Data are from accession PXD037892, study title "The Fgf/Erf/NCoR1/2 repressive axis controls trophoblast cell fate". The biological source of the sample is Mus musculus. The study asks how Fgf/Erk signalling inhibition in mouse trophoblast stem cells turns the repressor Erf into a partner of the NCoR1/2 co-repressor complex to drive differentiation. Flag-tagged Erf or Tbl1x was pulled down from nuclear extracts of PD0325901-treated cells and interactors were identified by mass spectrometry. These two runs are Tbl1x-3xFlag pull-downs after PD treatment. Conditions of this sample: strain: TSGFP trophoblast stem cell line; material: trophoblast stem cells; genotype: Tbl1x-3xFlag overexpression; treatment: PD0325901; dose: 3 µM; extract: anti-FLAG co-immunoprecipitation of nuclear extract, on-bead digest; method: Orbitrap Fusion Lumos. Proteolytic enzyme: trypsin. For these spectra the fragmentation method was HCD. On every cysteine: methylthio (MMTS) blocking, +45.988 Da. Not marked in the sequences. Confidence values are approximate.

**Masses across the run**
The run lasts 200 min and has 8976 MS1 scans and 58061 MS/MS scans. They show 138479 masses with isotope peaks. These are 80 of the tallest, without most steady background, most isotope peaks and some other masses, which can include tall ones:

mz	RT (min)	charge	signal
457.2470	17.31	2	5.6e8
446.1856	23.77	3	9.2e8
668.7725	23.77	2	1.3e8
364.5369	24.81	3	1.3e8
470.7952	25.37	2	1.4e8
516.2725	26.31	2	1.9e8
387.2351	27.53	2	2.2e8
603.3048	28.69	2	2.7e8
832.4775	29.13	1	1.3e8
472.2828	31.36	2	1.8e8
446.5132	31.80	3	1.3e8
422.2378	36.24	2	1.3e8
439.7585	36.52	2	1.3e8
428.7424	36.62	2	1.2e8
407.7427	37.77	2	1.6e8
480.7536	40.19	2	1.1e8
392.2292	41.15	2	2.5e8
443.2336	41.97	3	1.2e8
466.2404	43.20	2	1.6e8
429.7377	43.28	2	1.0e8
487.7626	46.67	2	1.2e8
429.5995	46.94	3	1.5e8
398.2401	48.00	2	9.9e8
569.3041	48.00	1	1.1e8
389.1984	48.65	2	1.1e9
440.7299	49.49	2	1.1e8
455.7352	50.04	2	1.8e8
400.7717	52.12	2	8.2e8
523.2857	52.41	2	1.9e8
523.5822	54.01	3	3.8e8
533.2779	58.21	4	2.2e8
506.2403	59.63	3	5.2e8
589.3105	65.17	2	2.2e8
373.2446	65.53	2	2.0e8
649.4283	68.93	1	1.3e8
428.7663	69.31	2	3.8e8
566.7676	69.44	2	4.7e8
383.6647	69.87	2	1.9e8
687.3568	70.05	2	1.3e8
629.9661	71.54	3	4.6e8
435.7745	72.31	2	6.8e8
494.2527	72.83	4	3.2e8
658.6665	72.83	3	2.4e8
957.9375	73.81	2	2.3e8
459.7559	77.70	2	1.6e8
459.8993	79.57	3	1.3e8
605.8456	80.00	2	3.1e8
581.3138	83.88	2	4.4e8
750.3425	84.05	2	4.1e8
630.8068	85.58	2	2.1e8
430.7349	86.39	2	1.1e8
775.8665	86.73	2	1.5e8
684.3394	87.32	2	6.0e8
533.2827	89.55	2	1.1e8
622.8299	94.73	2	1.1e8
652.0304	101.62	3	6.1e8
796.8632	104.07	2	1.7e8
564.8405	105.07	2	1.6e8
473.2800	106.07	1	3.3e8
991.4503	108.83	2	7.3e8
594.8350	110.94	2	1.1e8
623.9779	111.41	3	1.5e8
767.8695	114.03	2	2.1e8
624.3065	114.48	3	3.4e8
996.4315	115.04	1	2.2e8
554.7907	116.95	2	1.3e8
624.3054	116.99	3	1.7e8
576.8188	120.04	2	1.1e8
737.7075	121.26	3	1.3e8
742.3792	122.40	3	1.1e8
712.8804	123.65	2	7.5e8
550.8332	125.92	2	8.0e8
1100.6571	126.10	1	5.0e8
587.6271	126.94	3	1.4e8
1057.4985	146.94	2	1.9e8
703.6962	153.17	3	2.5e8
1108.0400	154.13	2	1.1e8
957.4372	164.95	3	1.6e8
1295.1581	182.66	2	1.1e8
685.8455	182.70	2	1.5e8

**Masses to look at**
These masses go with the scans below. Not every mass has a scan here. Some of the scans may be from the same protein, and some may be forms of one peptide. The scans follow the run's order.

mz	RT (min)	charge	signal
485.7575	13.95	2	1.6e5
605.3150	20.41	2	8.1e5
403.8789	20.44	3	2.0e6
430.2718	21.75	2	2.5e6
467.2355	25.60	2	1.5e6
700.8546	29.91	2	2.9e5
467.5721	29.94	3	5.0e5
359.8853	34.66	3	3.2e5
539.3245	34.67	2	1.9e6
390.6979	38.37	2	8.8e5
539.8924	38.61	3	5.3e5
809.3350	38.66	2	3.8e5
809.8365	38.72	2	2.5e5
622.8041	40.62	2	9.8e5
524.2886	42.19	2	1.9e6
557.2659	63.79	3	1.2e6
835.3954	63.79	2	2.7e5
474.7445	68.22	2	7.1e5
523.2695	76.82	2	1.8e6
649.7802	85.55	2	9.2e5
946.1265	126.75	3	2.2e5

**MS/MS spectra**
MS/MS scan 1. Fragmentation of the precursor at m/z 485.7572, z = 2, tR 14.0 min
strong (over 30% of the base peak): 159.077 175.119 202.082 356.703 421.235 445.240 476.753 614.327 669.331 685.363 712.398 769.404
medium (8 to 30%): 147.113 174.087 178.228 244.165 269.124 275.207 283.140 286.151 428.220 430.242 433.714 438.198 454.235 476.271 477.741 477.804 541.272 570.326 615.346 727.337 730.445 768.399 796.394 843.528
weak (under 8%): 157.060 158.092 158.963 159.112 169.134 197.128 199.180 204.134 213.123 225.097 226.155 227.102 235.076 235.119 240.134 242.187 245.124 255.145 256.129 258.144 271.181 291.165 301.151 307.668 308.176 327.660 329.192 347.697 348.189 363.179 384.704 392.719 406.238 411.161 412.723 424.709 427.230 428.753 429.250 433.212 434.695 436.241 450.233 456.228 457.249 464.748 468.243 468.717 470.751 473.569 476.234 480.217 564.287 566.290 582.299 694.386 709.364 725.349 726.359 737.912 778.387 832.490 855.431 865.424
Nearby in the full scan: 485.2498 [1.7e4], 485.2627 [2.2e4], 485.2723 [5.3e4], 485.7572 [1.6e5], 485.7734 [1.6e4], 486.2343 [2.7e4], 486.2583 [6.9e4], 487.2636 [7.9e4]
Peak identities:
y1 +R: 175.119
y4 +PAS: 430.242
y6 +PS: 614.327
y6^2: 307.668
y7 +A: 685.363
y8^2 +R: 421.235
b2 +ER: 286.151
b5 +APS: 541.272
b7 +PA: 709.364
b8 +S: 796.394
y1-17: 158.092
y2-17: 245.124
y8-17^2: 412.723
b2-17: 269.124
b8-18: 778.387
a3: 329.192
a8: 768.399
prec-18^2: 476.753
int. APS: 256.129
Shortlist: {"ERAPSPASR": 0.99}
Source protein: Serine/arginine repetitive matrix protein 2 (Srrm2, Q8BTI8)

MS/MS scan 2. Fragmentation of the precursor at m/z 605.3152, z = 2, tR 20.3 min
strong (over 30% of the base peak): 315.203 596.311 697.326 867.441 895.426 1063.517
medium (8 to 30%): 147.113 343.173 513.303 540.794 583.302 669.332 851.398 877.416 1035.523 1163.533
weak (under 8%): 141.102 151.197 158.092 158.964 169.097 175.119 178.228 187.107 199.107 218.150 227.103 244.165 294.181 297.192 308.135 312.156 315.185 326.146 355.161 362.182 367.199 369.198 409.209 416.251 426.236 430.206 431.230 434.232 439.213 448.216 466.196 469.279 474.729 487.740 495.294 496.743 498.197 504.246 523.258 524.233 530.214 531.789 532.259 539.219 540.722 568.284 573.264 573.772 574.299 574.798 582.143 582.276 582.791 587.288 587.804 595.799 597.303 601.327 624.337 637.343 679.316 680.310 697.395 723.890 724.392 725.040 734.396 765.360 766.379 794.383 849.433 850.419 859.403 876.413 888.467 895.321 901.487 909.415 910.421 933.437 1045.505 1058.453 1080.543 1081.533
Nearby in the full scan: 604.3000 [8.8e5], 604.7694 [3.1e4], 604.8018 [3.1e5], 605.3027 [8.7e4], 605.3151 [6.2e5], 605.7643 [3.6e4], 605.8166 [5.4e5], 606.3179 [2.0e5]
Peak identities:
y1 +K: 147.113
y2 +A: 218.150
y3 +P: 315.203
y4 +T: 416.251
y5 +P: 513.303
y8^2 +PQE: 434.232
y10^2 +GR: 540.794
b3 +EGR: 343.173
b5 +PQ: 568.284
b6 +E: 697.326
b7 +P: 794.383
b8 +T: 895.426
b8^2: 448.216
b9^2 +P: 496.743
b10 +A: 1063.517
b10^2: 532.259
y3-18: 297.192
y5-18: 495.294
y6-18: 624.337
y10-18^2: 531.789
b3-17: 326.146
b6-18: 679.316
b8-18: 877.416
b8-18^2: 439.213
b9-18^2: 487.740
b10-18: 1045.505
b10-18^2: 523.258
a6: 669.332
a7: 766.379
a10: 1035.523
prec-18^2: 596.311
int. PA-28: 141.102
int. PA: 169.097
int. PT: 199.107
int. EP: 227.103
int. PQE: 355.161
int. PTPA: 367.199
Shortlist: {"EGRPQEPTPAK": 0.99}
Source protein: Serine/arginine repetitive matrix protein 2 (Srrm2, Q8BTI8)

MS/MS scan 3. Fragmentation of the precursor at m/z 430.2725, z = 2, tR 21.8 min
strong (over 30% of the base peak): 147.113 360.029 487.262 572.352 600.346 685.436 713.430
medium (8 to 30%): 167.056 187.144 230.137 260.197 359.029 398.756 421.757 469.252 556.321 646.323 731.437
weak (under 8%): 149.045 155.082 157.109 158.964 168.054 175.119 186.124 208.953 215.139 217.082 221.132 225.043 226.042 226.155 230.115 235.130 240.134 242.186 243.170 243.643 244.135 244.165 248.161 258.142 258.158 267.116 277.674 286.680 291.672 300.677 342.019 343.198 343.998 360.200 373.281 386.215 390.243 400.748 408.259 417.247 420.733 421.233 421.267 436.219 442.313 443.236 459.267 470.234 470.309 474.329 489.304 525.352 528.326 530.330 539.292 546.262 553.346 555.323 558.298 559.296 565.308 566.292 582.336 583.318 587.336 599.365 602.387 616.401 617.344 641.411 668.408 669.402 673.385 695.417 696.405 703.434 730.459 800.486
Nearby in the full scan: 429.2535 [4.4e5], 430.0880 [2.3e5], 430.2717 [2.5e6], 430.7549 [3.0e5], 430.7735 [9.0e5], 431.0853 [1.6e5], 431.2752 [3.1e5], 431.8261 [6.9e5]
Peak identities:
y1 +K: 147.113
y2 +L: 260.197
y3 +L: 373.281
y4 +T: 474.329
y5 +Q: 602.387
y6 +T: 703.434
b2 +RT: 258.158
b3 +Q: 386.215
b4 +T: 487.262
b4^2: 244.135
b5 +L: 600.346
b5^2: 300.677
b6 +L: 713.430
y2-18: 242.186
y2-17: 243.170
b4-18: 469.252
b4-17: 470.234
b4-18^2: 235.130
b5-18: 582.336
b5-17: 583.318
b5-18^2: 291.672
b6-18: 695.417
b6-17: 696.405
a4: 459.267
a5: 572.352
a6: 685.436
prec-18^2: 421.267
prec-17^2: 421.757
int. TL-28: 187.144
int. TL: 215.139
int. TQ: 230.115
int. QTL: 343.198
Shortlist: {"RTQTLLK": 0.99}
Source protein: Nucleolar protein 14 (Nop14, Q8R3N1)

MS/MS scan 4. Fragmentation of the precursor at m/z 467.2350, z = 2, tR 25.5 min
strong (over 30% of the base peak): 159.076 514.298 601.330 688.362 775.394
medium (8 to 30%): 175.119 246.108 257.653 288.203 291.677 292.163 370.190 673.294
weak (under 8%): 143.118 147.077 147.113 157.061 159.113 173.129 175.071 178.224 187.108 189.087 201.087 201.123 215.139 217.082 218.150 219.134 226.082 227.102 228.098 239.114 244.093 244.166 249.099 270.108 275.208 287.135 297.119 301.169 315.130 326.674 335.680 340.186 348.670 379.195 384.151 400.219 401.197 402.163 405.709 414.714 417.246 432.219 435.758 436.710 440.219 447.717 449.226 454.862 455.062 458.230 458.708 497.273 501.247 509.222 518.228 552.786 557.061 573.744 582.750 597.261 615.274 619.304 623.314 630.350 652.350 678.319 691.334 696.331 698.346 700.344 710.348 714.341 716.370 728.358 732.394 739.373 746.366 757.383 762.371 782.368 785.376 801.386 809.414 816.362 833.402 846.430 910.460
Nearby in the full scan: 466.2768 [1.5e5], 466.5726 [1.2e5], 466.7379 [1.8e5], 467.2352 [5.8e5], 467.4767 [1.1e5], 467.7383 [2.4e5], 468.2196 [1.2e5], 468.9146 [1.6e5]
Peak identities:
y1 +R: 175.119
y2 +I: 288.203
y3 +E: 417.246
y4 +P: 514.298
y4^2: 257.653
y5 +S: 601.330
y5^2: 301.169
y6 +S: 688.362
y7 +S: 775.394
y8 +A: 846.430
b2 +SA: 159.076
b3 +S: 246.108
y3-17: 400.219
y4-17: 497.273
y5-18^2: 292.163
y6-18^2: 335.680
y7-18: 757.383
y7-18^2: 379.195
y8-18^2: 414.714
b3-18: 228.098
b4-18: 315.130
b5-18: 402.163
prec-18^2: 458.230
int. SS-28: 147.077
int. SS-18: 157.061
int. SS: 175.071
int. PE: 227.102
int. PEI: 340.186
Shortlist: {"SASSSPEIR": 0.99}
Source protein: Serine/arginine repetitive matrix protein 2 (Srrm2, Q8BTI8)

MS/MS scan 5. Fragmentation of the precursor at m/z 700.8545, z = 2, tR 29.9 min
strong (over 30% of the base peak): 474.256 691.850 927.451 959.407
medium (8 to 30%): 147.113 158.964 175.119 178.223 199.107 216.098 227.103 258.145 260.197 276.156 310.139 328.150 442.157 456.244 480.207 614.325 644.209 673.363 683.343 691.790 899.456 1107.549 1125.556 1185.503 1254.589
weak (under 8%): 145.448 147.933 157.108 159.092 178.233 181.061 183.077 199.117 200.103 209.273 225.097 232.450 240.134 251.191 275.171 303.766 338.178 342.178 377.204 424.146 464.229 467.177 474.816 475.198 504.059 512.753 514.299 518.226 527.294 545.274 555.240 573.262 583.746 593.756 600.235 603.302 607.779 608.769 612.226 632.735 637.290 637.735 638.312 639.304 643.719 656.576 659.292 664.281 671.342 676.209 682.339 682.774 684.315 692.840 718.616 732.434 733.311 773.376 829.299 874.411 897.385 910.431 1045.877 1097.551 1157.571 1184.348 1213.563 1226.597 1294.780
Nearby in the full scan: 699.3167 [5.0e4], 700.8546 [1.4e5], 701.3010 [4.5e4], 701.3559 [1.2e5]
Peak identities:
y1 +K: 147.113
y2 +E: 276.156
y3 +T: 377.204
y4 +P: 474.256
y5 +E: 603.302
y8 +SSP: 874.411
y11 +PSV: 1157.571
b5: 527.294
b6 +S: 614.325
b9 +SPE: 927.451
b9^2: 464.229
b10^2 +P: 512.753
b11 +T: 1125.556
b12 +E: 1254.589
y2-18: 258.145
y4-18: 456.244
y6-18: 682.339
y12-18: 1226.597
b7-18: 683.343
b7-18^2: 342.178
b9-17: 910.431
b11-18: 1107.549
a9: 899.456
a11: 1097.551
prec-18^2: 691.850
int. PT: 199.107
int. PE: 227.103
int. EPT-18: 310.139
int. EPT: 328.150
Shortlist: {"RSPSVSSPEPTEK": 0.99}
Source protein: Serine/arginine repetitive matrix protein 2 (Srrm2, Q8BTI8)

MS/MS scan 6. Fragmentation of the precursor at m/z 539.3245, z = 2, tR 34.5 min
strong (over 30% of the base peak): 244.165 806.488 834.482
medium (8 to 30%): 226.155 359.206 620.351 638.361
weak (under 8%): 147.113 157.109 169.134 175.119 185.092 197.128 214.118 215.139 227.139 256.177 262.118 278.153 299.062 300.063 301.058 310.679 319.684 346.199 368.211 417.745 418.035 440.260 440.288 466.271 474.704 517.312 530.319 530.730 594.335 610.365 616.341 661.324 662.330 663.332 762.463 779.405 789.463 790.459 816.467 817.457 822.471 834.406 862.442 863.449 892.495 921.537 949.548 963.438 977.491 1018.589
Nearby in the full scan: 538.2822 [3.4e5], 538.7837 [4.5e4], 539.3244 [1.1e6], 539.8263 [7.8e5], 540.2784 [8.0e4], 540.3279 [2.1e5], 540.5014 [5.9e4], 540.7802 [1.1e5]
Peak identities:
y1 +K: 147.113
y2 +P: 244.165
y4 +PV: 440.288
y8: 822.471
y9 +V: 921.537
b2 +RV: 256.177
b4 +PS: 440.260
b6 +PT: 638.361
b6^2: 319.684
b7^2 +P: 368.211
b8 +V: 834.482
b8^2: 417.745
b9^2 +P: 466.271
y2-18: 226.155
y2-17: 227.139
b6-18: 620.351
b6-18^2: 310.679
b7-18^2: 359.206
b8-18: 816.467
b8-17: 817.457
a6: 610.365
a8: 806.488
prec-18^2: 530.319
int. VP-28: 169.134
int. PS: 185.092
int. VP: 197.128
Shortlist: {"RVPSPTPVPK": 0.99}
Source protein: Serine/arginine repetitive matrix protein 2 (Srrm2, Q8BTI8)

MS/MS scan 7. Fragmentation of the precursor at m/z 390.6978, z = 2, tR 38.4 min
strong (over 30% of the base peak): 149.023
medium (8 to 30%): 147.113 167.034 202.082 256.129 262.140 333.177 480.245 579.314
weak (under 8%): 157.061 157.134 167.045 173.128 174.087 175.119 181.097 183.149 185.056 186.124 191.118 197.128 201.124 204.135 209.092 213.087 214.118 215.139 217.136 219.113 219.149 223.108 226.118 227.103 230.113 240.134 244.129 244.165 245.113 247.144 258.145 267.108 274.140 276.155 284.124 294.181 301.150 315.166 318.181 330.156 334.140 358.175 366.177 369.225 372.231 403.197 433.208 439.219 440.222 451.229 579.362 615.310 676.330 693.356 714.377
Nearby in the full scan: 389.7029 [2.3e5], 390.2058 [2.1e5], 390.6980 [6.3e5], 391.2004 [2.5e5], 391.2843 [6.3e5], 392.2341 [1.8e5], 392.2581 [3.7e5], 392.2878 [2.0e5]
Peak identities:
y1 +K: 147.113
y2 +D: 262.140
y3 +A: 333.177
y4 +F: 480.245
y5 +V: 579.314
y6 +N: 693.356
b2 +SN: 202.082
b3 +V: 301.150
y2-18: 244.129
y2-17: 245.113
y3-18: 315.166
y6-17: 676.330
b2-17: 185.056
b3-17: 284.124
a2: 174.087
int. NV-28: 186.124
int. FA-28: 191.118
int. NV: 214.118
int. FA: 219.113
int. VF-28: 219.149
int. VF: 247.144
int. VFA: 318.181
int. FAD: 334.140
int. VFAD: 433.208
Shortlist: {"SNVFADK": 0.99}
Source protein: Nucleolar protein 14 (Nop14, Q8R3N1)

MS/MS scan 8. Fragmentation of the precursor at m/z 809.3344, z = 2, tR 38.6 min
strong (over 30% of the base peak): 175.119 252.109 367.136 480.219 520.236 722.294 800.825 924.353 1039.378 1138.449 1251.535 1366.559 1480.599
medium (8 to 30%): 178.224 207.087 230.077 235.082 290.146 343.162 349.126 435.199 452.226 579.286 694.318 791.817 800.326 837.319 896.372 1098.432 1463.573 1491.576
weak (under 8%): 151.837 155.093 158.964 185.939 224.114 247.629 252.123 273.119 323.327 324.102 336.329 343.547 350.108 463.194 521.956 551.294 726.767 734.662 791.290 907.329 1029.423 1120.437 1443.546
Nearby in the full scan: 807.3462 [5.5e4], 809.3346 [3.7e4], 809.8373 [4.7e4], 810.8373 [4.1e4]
Peak identities:
y1 +R: 175.119
y2 +D: 290.146
y4 +TE: 520.236
y6 +SD: 722.294
y7 +D: 837.319
y8 +S: 924.353
y9 +D: 1039.378
y10 +V: 1138.449
y11 +I: 1251.535
y12 +D: 1366.559
y13 +N: 1480.599
b2 +HN: 252.109
b3 +D: 367.136
b4 +I: 480.219
b5 +V: 579.286
b6 +D: 694.318
b8 +SD: 896.372
b10 +SD: 1098.432
b13 +TED: 1443.546
y2-17: 273.119
y8-17: 907.329
y10-18: 1120.437
y13-17: 1463.573
b2-17: 235.082
b3-18: 349.126
b3-17: 350.108
b4-17: 463.194
a2: 224.114
a4: 452.226
a5: 551.294
prec-18^2: 800.326
prec-17^2: 800.825
int. ND: 230.077
int. NDI: 343.162
Shortlist: {"HNDIVDSDSDTEDR": 0.99}
Source protein: Nucleolar protein 14 (Nop14, Q8R3N1)

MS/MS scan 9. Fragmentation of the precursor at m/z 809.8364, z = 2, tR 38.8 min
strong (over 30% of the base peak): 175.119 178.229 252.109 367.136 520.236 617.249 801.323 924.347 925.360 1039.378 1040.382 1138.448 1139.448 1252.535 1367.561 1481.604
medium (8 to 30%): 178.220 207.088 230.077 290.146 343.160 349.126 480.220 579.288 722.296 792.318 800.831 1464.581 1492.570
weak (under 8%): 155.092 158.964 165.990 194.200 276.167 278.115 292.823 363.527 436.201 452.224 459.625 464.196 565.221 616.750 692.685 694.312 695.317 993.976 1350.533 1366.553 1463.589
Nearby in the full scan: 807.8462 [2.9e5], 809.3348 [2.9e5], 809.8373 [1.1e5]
Peak identities:
y1 +R: 175.119
y2 +D: 290.146
y4 +TE: 520.236
y6 +SD: 722.296
y8 +SD: 924.347
y9 +D: 1039.378
y10 +V: 1138.448
y12 +DI: 1366.553
b2 +HN: 252.109
b3 +D: 367.136
b4 +I: 480.220
b5 +V: 579.288
b6 +D: 694.312
y5-18: 617.249
b3-18: 349.126
a4: 452.224
int. ND: 230.077
int. NDI: 343.160
b6 isotope: 695.317
y9 isotope: 1040.382
y10 isotope: 1139.448
y12 isotope: 1367.561
Shortlist: {"HNDIVDSDSDTEDR as its M+1 isotope": 0.99}
Source protein: Nucleolar protein 14 (Nop14, Q8R3N1)

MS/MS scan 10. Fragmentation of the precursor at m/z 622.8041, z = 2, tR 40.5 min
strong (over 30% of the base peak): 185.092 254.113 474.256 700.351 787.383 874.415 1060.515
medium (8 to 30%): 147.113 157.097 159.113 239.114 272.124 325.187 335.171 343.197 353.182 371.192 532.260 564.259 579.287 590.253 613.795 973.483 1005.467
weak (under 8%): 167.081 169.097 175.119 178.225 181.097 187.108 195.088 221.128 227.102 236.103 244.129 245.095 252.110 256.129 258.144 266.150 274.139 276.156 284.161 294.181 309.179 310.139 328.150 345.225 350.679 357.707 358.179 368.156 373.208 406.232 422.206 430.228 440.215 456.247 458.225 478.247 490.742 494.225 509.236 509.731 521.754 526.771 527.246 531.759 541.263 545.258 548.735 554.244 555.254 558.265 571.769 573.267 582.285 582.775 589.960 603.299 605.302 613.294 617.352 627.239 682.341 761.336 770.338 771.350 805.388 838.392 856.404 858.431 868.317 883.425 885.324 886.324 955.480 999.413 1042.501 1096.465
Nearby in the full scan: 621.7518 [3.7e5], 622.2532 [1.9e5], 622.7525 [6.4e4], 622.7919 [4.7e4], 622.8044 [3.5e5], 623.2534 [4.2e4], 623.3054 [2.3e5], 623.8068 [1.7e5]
Against scan 5, this peptide measures about 156.10 Da lighter. Shared peaks include that scan's y1, y2, y4, y5 and y8. Shifted by that mass: scan 5's b5 to 371.192 (b4 here), b6 to 458.225 (b5 here), b9 to 771.350 (b8 here).
Peak identities:
y1 +K: 147.113
y2 +E: 276.156
y4 +PT: 474.256
y5 +E: 603.299
y6 +P: 700.351
y6^2: 350.679
y7 +S: 787.383
y8 +S: 874.415
y9 +V: 973.483
y10 +S: 1060.515
y11^2 +P: 579.287
b2 +SP: 185.092
b3 +S: 272.124
b4 +V: 371.192
b5 +S: 458.225
b6 +S: 545.258
b8 +PE: 771.350
y2-18: 258.144
y4-18: 456.247
y6-18: 682.341
y8-18: 856.404
y9-18: 955.480
y10-18: 1042.501
y10-18^2: 521.754
b2-18: 167.081
b3-18: 254.113
b4-18: 353.182
b5-18: 440.215
b6-18: 527.246
a2: 157.097
a3: 244.129
a4: 343.197
a5: 430.228
prec-18^2: 613.795
int. SV-28: 159.113
int. SV-18: 169.097
int. SV: 187.108
int. PE: 227.102
int. SVS-18: 256.129
int. PSV-18: 266.150
int. SVS: 274.139
int. PSV: 284.161
int. EPT-18: 310.139
int. EPT: 328.150
int. PEPTE: 554.244
Shortlist: {"SPSVSSPEPTEK": 0.99}
Source protein: Serine/arginine repetitive matrix protein 2 (Srrm2, Q8BTI8)

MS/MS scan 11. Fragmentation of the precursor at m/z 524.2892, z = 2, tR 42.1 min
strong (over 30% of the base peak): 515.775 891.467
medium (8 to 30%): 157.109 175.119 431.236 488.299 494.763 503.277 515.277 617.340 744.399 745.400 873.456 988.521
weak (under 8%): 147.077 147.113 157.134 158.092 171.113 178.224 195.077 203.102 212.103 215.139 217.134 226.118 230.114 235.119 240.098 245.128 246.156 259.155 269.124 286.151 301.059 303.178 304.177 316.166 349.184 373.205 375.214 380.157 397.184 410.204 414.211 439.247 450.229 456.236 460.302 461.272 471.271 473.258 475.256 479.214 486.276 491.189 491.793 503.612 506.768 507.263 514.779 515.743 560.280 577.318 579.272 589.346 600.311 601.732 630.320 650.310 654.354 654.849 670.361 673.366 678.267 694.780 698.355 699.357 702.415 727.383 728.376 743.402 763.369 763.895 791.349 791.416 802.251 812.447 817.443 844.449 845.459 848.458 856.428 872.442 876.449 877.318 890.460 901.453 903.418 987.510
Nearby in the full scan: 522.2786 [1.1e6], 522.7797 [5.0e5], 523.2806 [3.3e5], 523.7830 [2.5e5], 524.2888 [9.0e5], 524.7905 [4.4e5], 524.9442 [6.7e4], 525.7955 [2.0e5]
Peak identities:
y1 +R: 175.119
y2 +Q: 303.178
y3 +Q: 431.236
y4 +E: 560.280
y5 +L: 673.366
y6 +A: 744.399
y7 +F: 891.467
b2 +RF: 304.177
b3 +A: 375.214
b4 +L: 488.299
b5 +E: 617.340
b6 +Q: 745.400
b6^2: 373.205
b7 +Q: 873.456
y1-18: 157.109
y1-17: 158.092
y2-17: 286.151
y3-17: 414.211
b4-17: 471.271
b5-17: 600.311
b6-18: 727.383
b6-17: 728.376
b7-17: 856.428
a4: 460.302
a5: 589.346
a7: 845.459
prec-17^2: 515.775
Shortlist: {"RFALEQQR": 0.99}
Source protein: Nucleolar protein 14 (Nop14, Q8R3N1)

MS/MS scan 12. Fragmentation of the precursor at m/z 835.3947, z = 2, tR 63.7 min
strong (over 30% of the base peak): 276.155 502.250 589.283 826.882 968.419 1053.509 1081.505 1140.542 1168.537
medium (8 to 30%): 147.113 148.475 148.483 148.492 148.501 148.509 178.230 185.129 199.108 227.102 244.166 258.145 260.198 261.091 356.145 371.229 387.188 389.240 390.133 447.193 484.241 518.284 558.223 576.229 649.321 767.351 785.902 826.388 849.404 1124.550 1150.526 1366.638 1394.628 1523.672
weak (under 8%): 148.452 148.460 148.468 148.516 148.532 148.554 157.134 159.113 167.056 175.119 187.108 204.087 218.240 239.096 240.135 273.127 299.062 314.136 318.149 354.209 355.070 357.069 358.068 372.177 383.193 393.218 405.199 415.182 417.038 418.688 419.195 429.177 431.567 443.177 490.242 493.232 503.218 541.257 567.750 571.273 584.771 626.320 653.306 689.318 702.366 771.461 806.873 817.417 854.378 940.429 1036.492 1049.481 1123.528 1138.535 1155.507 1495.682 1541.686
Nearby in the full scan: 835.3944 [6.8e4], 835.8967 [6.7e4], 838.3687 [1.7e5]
Peak identities:
y1 +K: 147.113
y2 +E: 276.155
y3 +E: 405.199
y4 +P: 502.250
y5 +S: 589.283
y6 +I: 702.366
b4: 490.242
b5 +Y: 653.306
b6 +N: 767.351
b7 +S: 854.378
b8 +N: 968.419
b9 +I: 1081.505
b9^2: 541.257
b10 +S: 1168.537
b10^2: 584.771
b12 +PE: 1394.628
b13 +E: 1523.672
y2-18: 258.145
y3-18: 387.188
y4-18: 484.241
y5-18: 571.273
y13-18: 1495.682
b7-18^2: 418.688
b10-18: 1150.526
a8: 940.429
a9: 1053.509
a10: 1140.542
a12: 1366.638
prec-18^2: 826.388
prec-17^2: 826.882
int. PE-28: 199.108
int. PE: 227.102
int. SPE: 314.136
int. PEE: 356.145
int. SPEE: 443.177
Shortlist: {"RFGEYNSNISPEEK": 0.99}
Source protein: Nucleolar protein 14 (Nop14, Q8R3N1)

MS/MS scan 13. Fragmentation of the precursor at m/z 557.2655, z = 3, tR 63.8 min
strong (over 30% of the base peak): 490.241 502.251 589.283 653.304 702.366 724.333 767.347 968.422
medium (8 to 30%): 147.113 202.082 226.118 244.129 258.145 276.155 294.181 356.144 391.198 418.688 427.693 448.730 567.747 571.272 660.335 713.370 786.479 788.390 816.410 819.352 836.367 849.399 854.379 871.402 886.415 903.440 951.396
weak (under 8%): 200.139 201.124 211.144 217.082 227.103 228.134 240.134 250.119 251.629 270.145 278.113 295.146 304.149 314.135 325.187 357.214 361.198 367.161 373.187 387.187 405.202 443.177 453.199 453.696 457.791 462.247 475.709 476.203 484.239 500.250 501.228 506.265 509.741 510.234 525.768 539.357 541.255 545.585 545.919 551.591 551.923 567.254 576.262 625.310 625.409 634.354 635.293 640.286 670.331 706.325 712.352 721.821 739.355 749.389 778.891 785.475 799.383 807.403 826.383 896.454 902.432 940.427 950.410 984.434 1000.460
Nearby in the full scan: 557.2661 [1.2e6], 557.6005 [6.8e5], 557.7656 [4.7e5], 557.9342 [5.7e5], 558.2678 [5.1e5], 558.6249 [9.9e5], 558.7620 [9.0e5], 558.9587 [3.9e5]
The same neutral mass as scan 12, in a different charge state and at about the same time. Recurring here: that scan's b8, b9^2, y1, y2, y3, y4, y5 and y6.
Peak identities:
y1 +K: 147.113
y2 +E: 276.155
y3 +E: 405.202
y4 +P: 502.251
y4^2: 251.629
y5 +S: 589.283
y5^2: 295.146
y6 +I: 702.366
y7 +N: 816.410
y8 +S: 903.440
b3 +RFG: 361.198
b4 +E: 490.241
b5 +Y: 653.304
b6 +N: 767.347
b7 +S: 854.379
b7^2: 427.693
b8 +N: 968.422
b9^2 +I: 541.255
y2-18: 258.145
y3-18: 387.187
y4-18: 484.239
y5-18: 571.272
y7-17: 799.383
y8-17: 886.415
y9-17: 1000.460
b5-18: 635.293
b7-18: 836.367
b7-18^2: 418.688
b8-18: 950.410
b8-17: 951.396
b8-18^2: 475.709
b8-17^2: 476.203
b10-17^2: 576.262
a4: 462.247
a5: 625.310
a6: 739.355
a7: 826.383
a8: 940.427
prec-17^3: 551.591
int. NI-28: 200.139
int. IS: 201.124
int. NS: 202.082
int. PE: 227.103
int. NI: 228.134
int. YN-28: 250.119
int. YN: 278.113
int. SPE: 314.135
int. PEE: 356.144
int. SPEE: 443.177
prec-17^3 isotope: 551.923
Shortlist: {"RFGEYNSNISPEEK": 0.99}
Source protein: Nucleolar protein 14 (Nop14, Q8R3N1)
Likely also present: TDFDKPDFK/2 at m/z 556.77, with b2 217.082, y2 294.181, y4 506.265, y5 634.354, b7 819.352, y7 896.454

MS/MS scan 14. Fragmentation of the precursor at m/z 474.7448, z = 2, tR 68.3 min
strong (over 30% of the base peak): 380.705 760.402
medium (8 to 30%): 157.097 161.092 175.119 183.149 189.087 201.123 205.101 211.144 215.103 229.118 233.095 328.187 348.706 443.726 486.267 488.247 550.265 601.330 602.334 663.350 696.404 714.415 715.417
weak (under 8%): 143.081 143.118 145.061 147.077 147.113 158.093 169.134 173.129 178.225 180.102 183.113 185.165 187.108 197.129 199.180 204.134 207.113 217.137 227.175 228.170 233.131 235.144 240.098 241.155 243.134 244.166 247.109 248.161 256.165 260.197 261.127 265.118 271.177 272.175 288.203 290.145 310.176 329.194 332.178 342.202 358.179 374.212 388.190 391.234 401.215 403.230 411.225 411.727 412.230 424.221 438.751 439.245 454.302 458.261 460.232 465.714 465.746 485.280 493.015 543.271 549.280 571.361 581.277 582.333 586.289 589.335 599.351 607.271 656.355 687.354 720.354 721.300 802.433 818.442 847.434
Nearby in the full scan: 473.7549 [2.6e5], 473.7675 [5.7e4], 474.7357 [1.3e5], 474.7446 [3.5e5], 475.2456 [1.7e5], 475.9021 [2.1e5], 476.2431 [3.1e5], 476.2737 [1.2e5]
Peak identities:
y1 +R: 175.119
y2 +D: 290.145
y3 +L: 403.230
y4 +M[Oxidation]: 550.265
y5 +L: 663.350
y5^2: 332.178
y6 +P: 760.402
y6^2: 380.705
y7 +S: 847.434
y7^2: 424.221
b2 +TS: 189.087
y1-17: 158.093
y4-64: 486.267
y5-64: 599.351
y6-64: 696.404
y6-64^2: 348.706
a2: 161.092
int. PLM[Oxidation]: 358.179
int. LM[Oxidation]L: 374.212
int. PLM[Oxidation]LD: 586.289
Shortlist: {"TSPLM[Oxidation]LDR": 0.99}
Source protein: Serine/arginine repetitive matrix protein 2 (Srrm2, Q8BTI8)
Likely also present: TMIISPER/2 at m/z 473.76, with b2 233.095, y3 401.215, y4 488.247, y5 601.330, y6 714.415

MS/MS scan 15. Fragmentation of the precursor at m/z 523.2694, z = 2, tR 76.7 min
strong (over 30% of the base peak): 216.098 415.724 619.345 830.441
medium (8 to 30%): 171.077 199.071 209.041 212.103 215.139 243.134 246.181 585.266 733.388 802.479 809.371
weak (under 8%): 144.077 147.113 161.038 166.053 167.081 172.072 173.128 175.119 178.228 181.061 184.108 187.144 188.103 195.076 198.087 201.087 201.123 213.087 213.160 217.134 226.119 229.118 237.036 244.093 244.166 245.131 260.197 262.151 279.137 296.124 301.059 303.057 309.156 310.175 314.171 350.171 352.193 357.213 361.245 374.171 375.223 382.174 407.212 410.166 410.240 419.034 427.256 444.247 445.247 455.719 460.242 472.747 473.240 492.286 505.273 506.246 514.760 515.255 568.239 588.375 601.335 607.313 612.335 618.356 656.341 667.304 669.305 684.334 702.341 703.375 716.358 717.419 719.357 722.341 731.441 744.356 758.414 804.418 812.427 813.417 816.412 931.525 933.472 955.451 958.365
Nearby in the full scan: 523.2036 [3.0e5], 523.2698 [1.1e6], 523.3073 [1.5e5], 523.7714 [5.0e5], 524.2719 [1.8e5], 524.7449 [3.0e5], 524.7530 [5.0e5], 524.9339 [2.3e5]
Peak identities:
y1 +K: 147.113
y2 +V: 246.181
y3 +E: 375.223
y5 +PF: 619.345
y5^2: 310.175
y6 +N: 733.388
y7 +P: 830.441
y7^2: 415.724
y8^2 +N: 472.747
b2 +TN: 216.098
y3-18: 357.213
y5-18: 601.335
y6-17: 716.358
y7-18: 812.427
y7-17: 813.417
y7-17^2: 407.212
b2-18: 198.087
b2-17: 199.071
b3-17: 296.124
b4-17: 410.166
a2: 188.103
prec-17^2: 514.760
int. NP-28: 184.108
int. EV-28: 201.123
int. NP: 212.103
int. EV: 229.118
int. PNP: 309.156
int. PFE: 374.171
int. PFEV: 473.240
int. PNPFE: 585.266
int. PNPFEV: 684.334
Shortlist: {"TNPNPFEVK": 0.99}
Source protein: Nucleolar protein 14 (Nop14, Q8R3N1)

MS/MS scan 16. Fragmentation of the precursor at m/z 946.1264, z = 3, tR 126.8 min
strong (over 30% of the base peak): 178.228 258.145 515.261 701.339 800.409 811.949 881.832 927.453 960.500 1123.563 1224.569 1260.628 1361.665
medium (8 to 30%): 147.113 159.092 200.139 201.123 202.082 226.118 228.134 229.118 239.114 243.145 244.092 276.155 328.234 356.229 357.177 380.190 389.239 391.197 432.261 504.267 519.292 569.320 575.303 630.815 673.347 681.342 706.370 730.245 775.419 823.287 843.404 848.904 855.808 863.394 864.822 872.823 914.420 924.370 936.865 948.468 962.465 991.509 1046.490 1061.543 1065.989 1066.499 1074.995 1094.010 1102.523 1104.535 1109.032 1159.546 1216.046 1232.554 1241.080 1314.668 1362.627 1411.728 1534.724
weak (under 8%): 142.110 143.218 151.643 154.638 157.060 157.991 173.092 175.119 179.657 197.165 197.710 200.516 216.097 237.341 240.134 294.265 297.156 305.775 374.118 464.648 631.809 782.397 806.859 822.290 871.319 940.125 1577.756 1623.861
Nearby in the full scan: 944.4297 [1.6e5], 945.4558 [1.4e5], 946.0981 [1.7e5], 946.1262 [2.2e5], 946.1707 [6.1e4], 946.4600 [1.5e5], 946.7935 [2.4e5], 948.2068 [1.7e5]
Peak identities:
y1 +K: 147.113
y2 +E: 276.155
y3 +I: 389.239
y4 +D: 504.267
y5 +A: 575.303
y7 +SL: 775.419
y9 +GQ: 960.500
y10 +Y: 1123.563
y11 +H: 1260.628
y11^2: 630.815
y12 +T: 1361.665
y12^2: 681.342
y19^2: 1102.523
y20^2 +N: 1159.546
y21^2 +Y: 1241.080
b2 +KN: 243.145
b3 +I: 356.229
b4 +Y: 519.292
b9: 1104.535
b11 +EE: 1362.627
b18^2: 1074.995
b21^2 +LAD: 1224.569
y2-18: 258.145
y19-17^2: 1094.010
y21-17^2: 1232.554
b2-17: 226.118
b18-18^2: 1065.989
b21-17^2: 1216.046
a3: 328.234
prec-18^3: 940.125
int. LNE: 357.177
int. EDE: 374.118
int. NIY: 391.197
int. LTHY: 515.261
b18-18^2 isotope: 1066.499
Shortlist: {"KNIYNLNEDEELTHYGQSLADIEK": 0.99}
Source protein: Nucleolar protein 14 (Nop14, Q8R3N1)

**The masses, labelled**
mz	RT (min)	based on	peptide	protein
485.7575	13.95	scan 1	ERAPSPASR	Srrm2
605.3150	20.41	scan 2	EGRPQEPTPAK	Srrm2
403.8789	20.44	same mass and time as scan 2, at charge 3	EGRPQEPTPAK	Srrm2
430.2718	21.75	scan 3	RTQTLLK	Nop14
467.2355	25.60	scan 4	SASSSPEIR	Srrm2
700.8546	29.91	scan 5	RSPSVSSPEPTEK	Srrm2
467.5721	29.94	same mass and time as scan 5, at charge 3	RSPSVSSPEPTEK	Srrm2
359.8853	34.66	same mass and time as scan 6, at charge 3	RVPSPTPVPK	Srrm2
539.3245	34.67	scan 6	RVPSPTPVPK	Srrm2
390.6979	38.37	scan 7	SNVFADK	Nop14
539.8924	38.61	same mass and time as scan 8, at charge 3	HNDIVDSDSDTEDR	Nop14
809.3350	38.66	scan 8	HNDIVDSDSDTEDR	Nop14
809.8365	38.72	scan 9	HNDIVDSDSDTEDR as its M+1 isotope	Nop14
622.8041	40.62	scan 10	SPSVSSPEPTEK	Srrm2
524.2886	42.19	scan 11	RFALEQQR	Nop14
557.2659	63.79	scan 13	RFGEYNSNISPEEK	Nop14
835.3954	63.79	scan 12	RFGEYNSNISPEEK	Nop14
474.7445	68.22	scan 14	TSPLM[Oxidation]LDR	Srrm2
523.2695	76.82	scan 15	TNPNPFEVK	Nop14
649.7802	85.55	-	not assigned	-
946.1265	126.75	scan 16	KNIYNLNEDEELTHYGQSLADIEK	Nop14

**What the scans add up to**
- Scans 1, 2, 4, 5, 6, 10 and 14: 7 peptides of Serine/arginine repetitive matrix protein 2 (Srrm2, Q8BTI8). These scans cover residues 1665-1673, 1682-1694, 2350-2357, 2377-2385, 2532-2541 and 2546-2556 of its 2703 residues.
- Scans 3, 7, 8, 9, 11, 12, 13, 15 and 16: 7 peptides of Nucleolar protein 14 (Nop14, Q8R3N1). These scans cover residues 27-35, 66-72, 80-100, 104-111 and 116-153 of its 860 residues.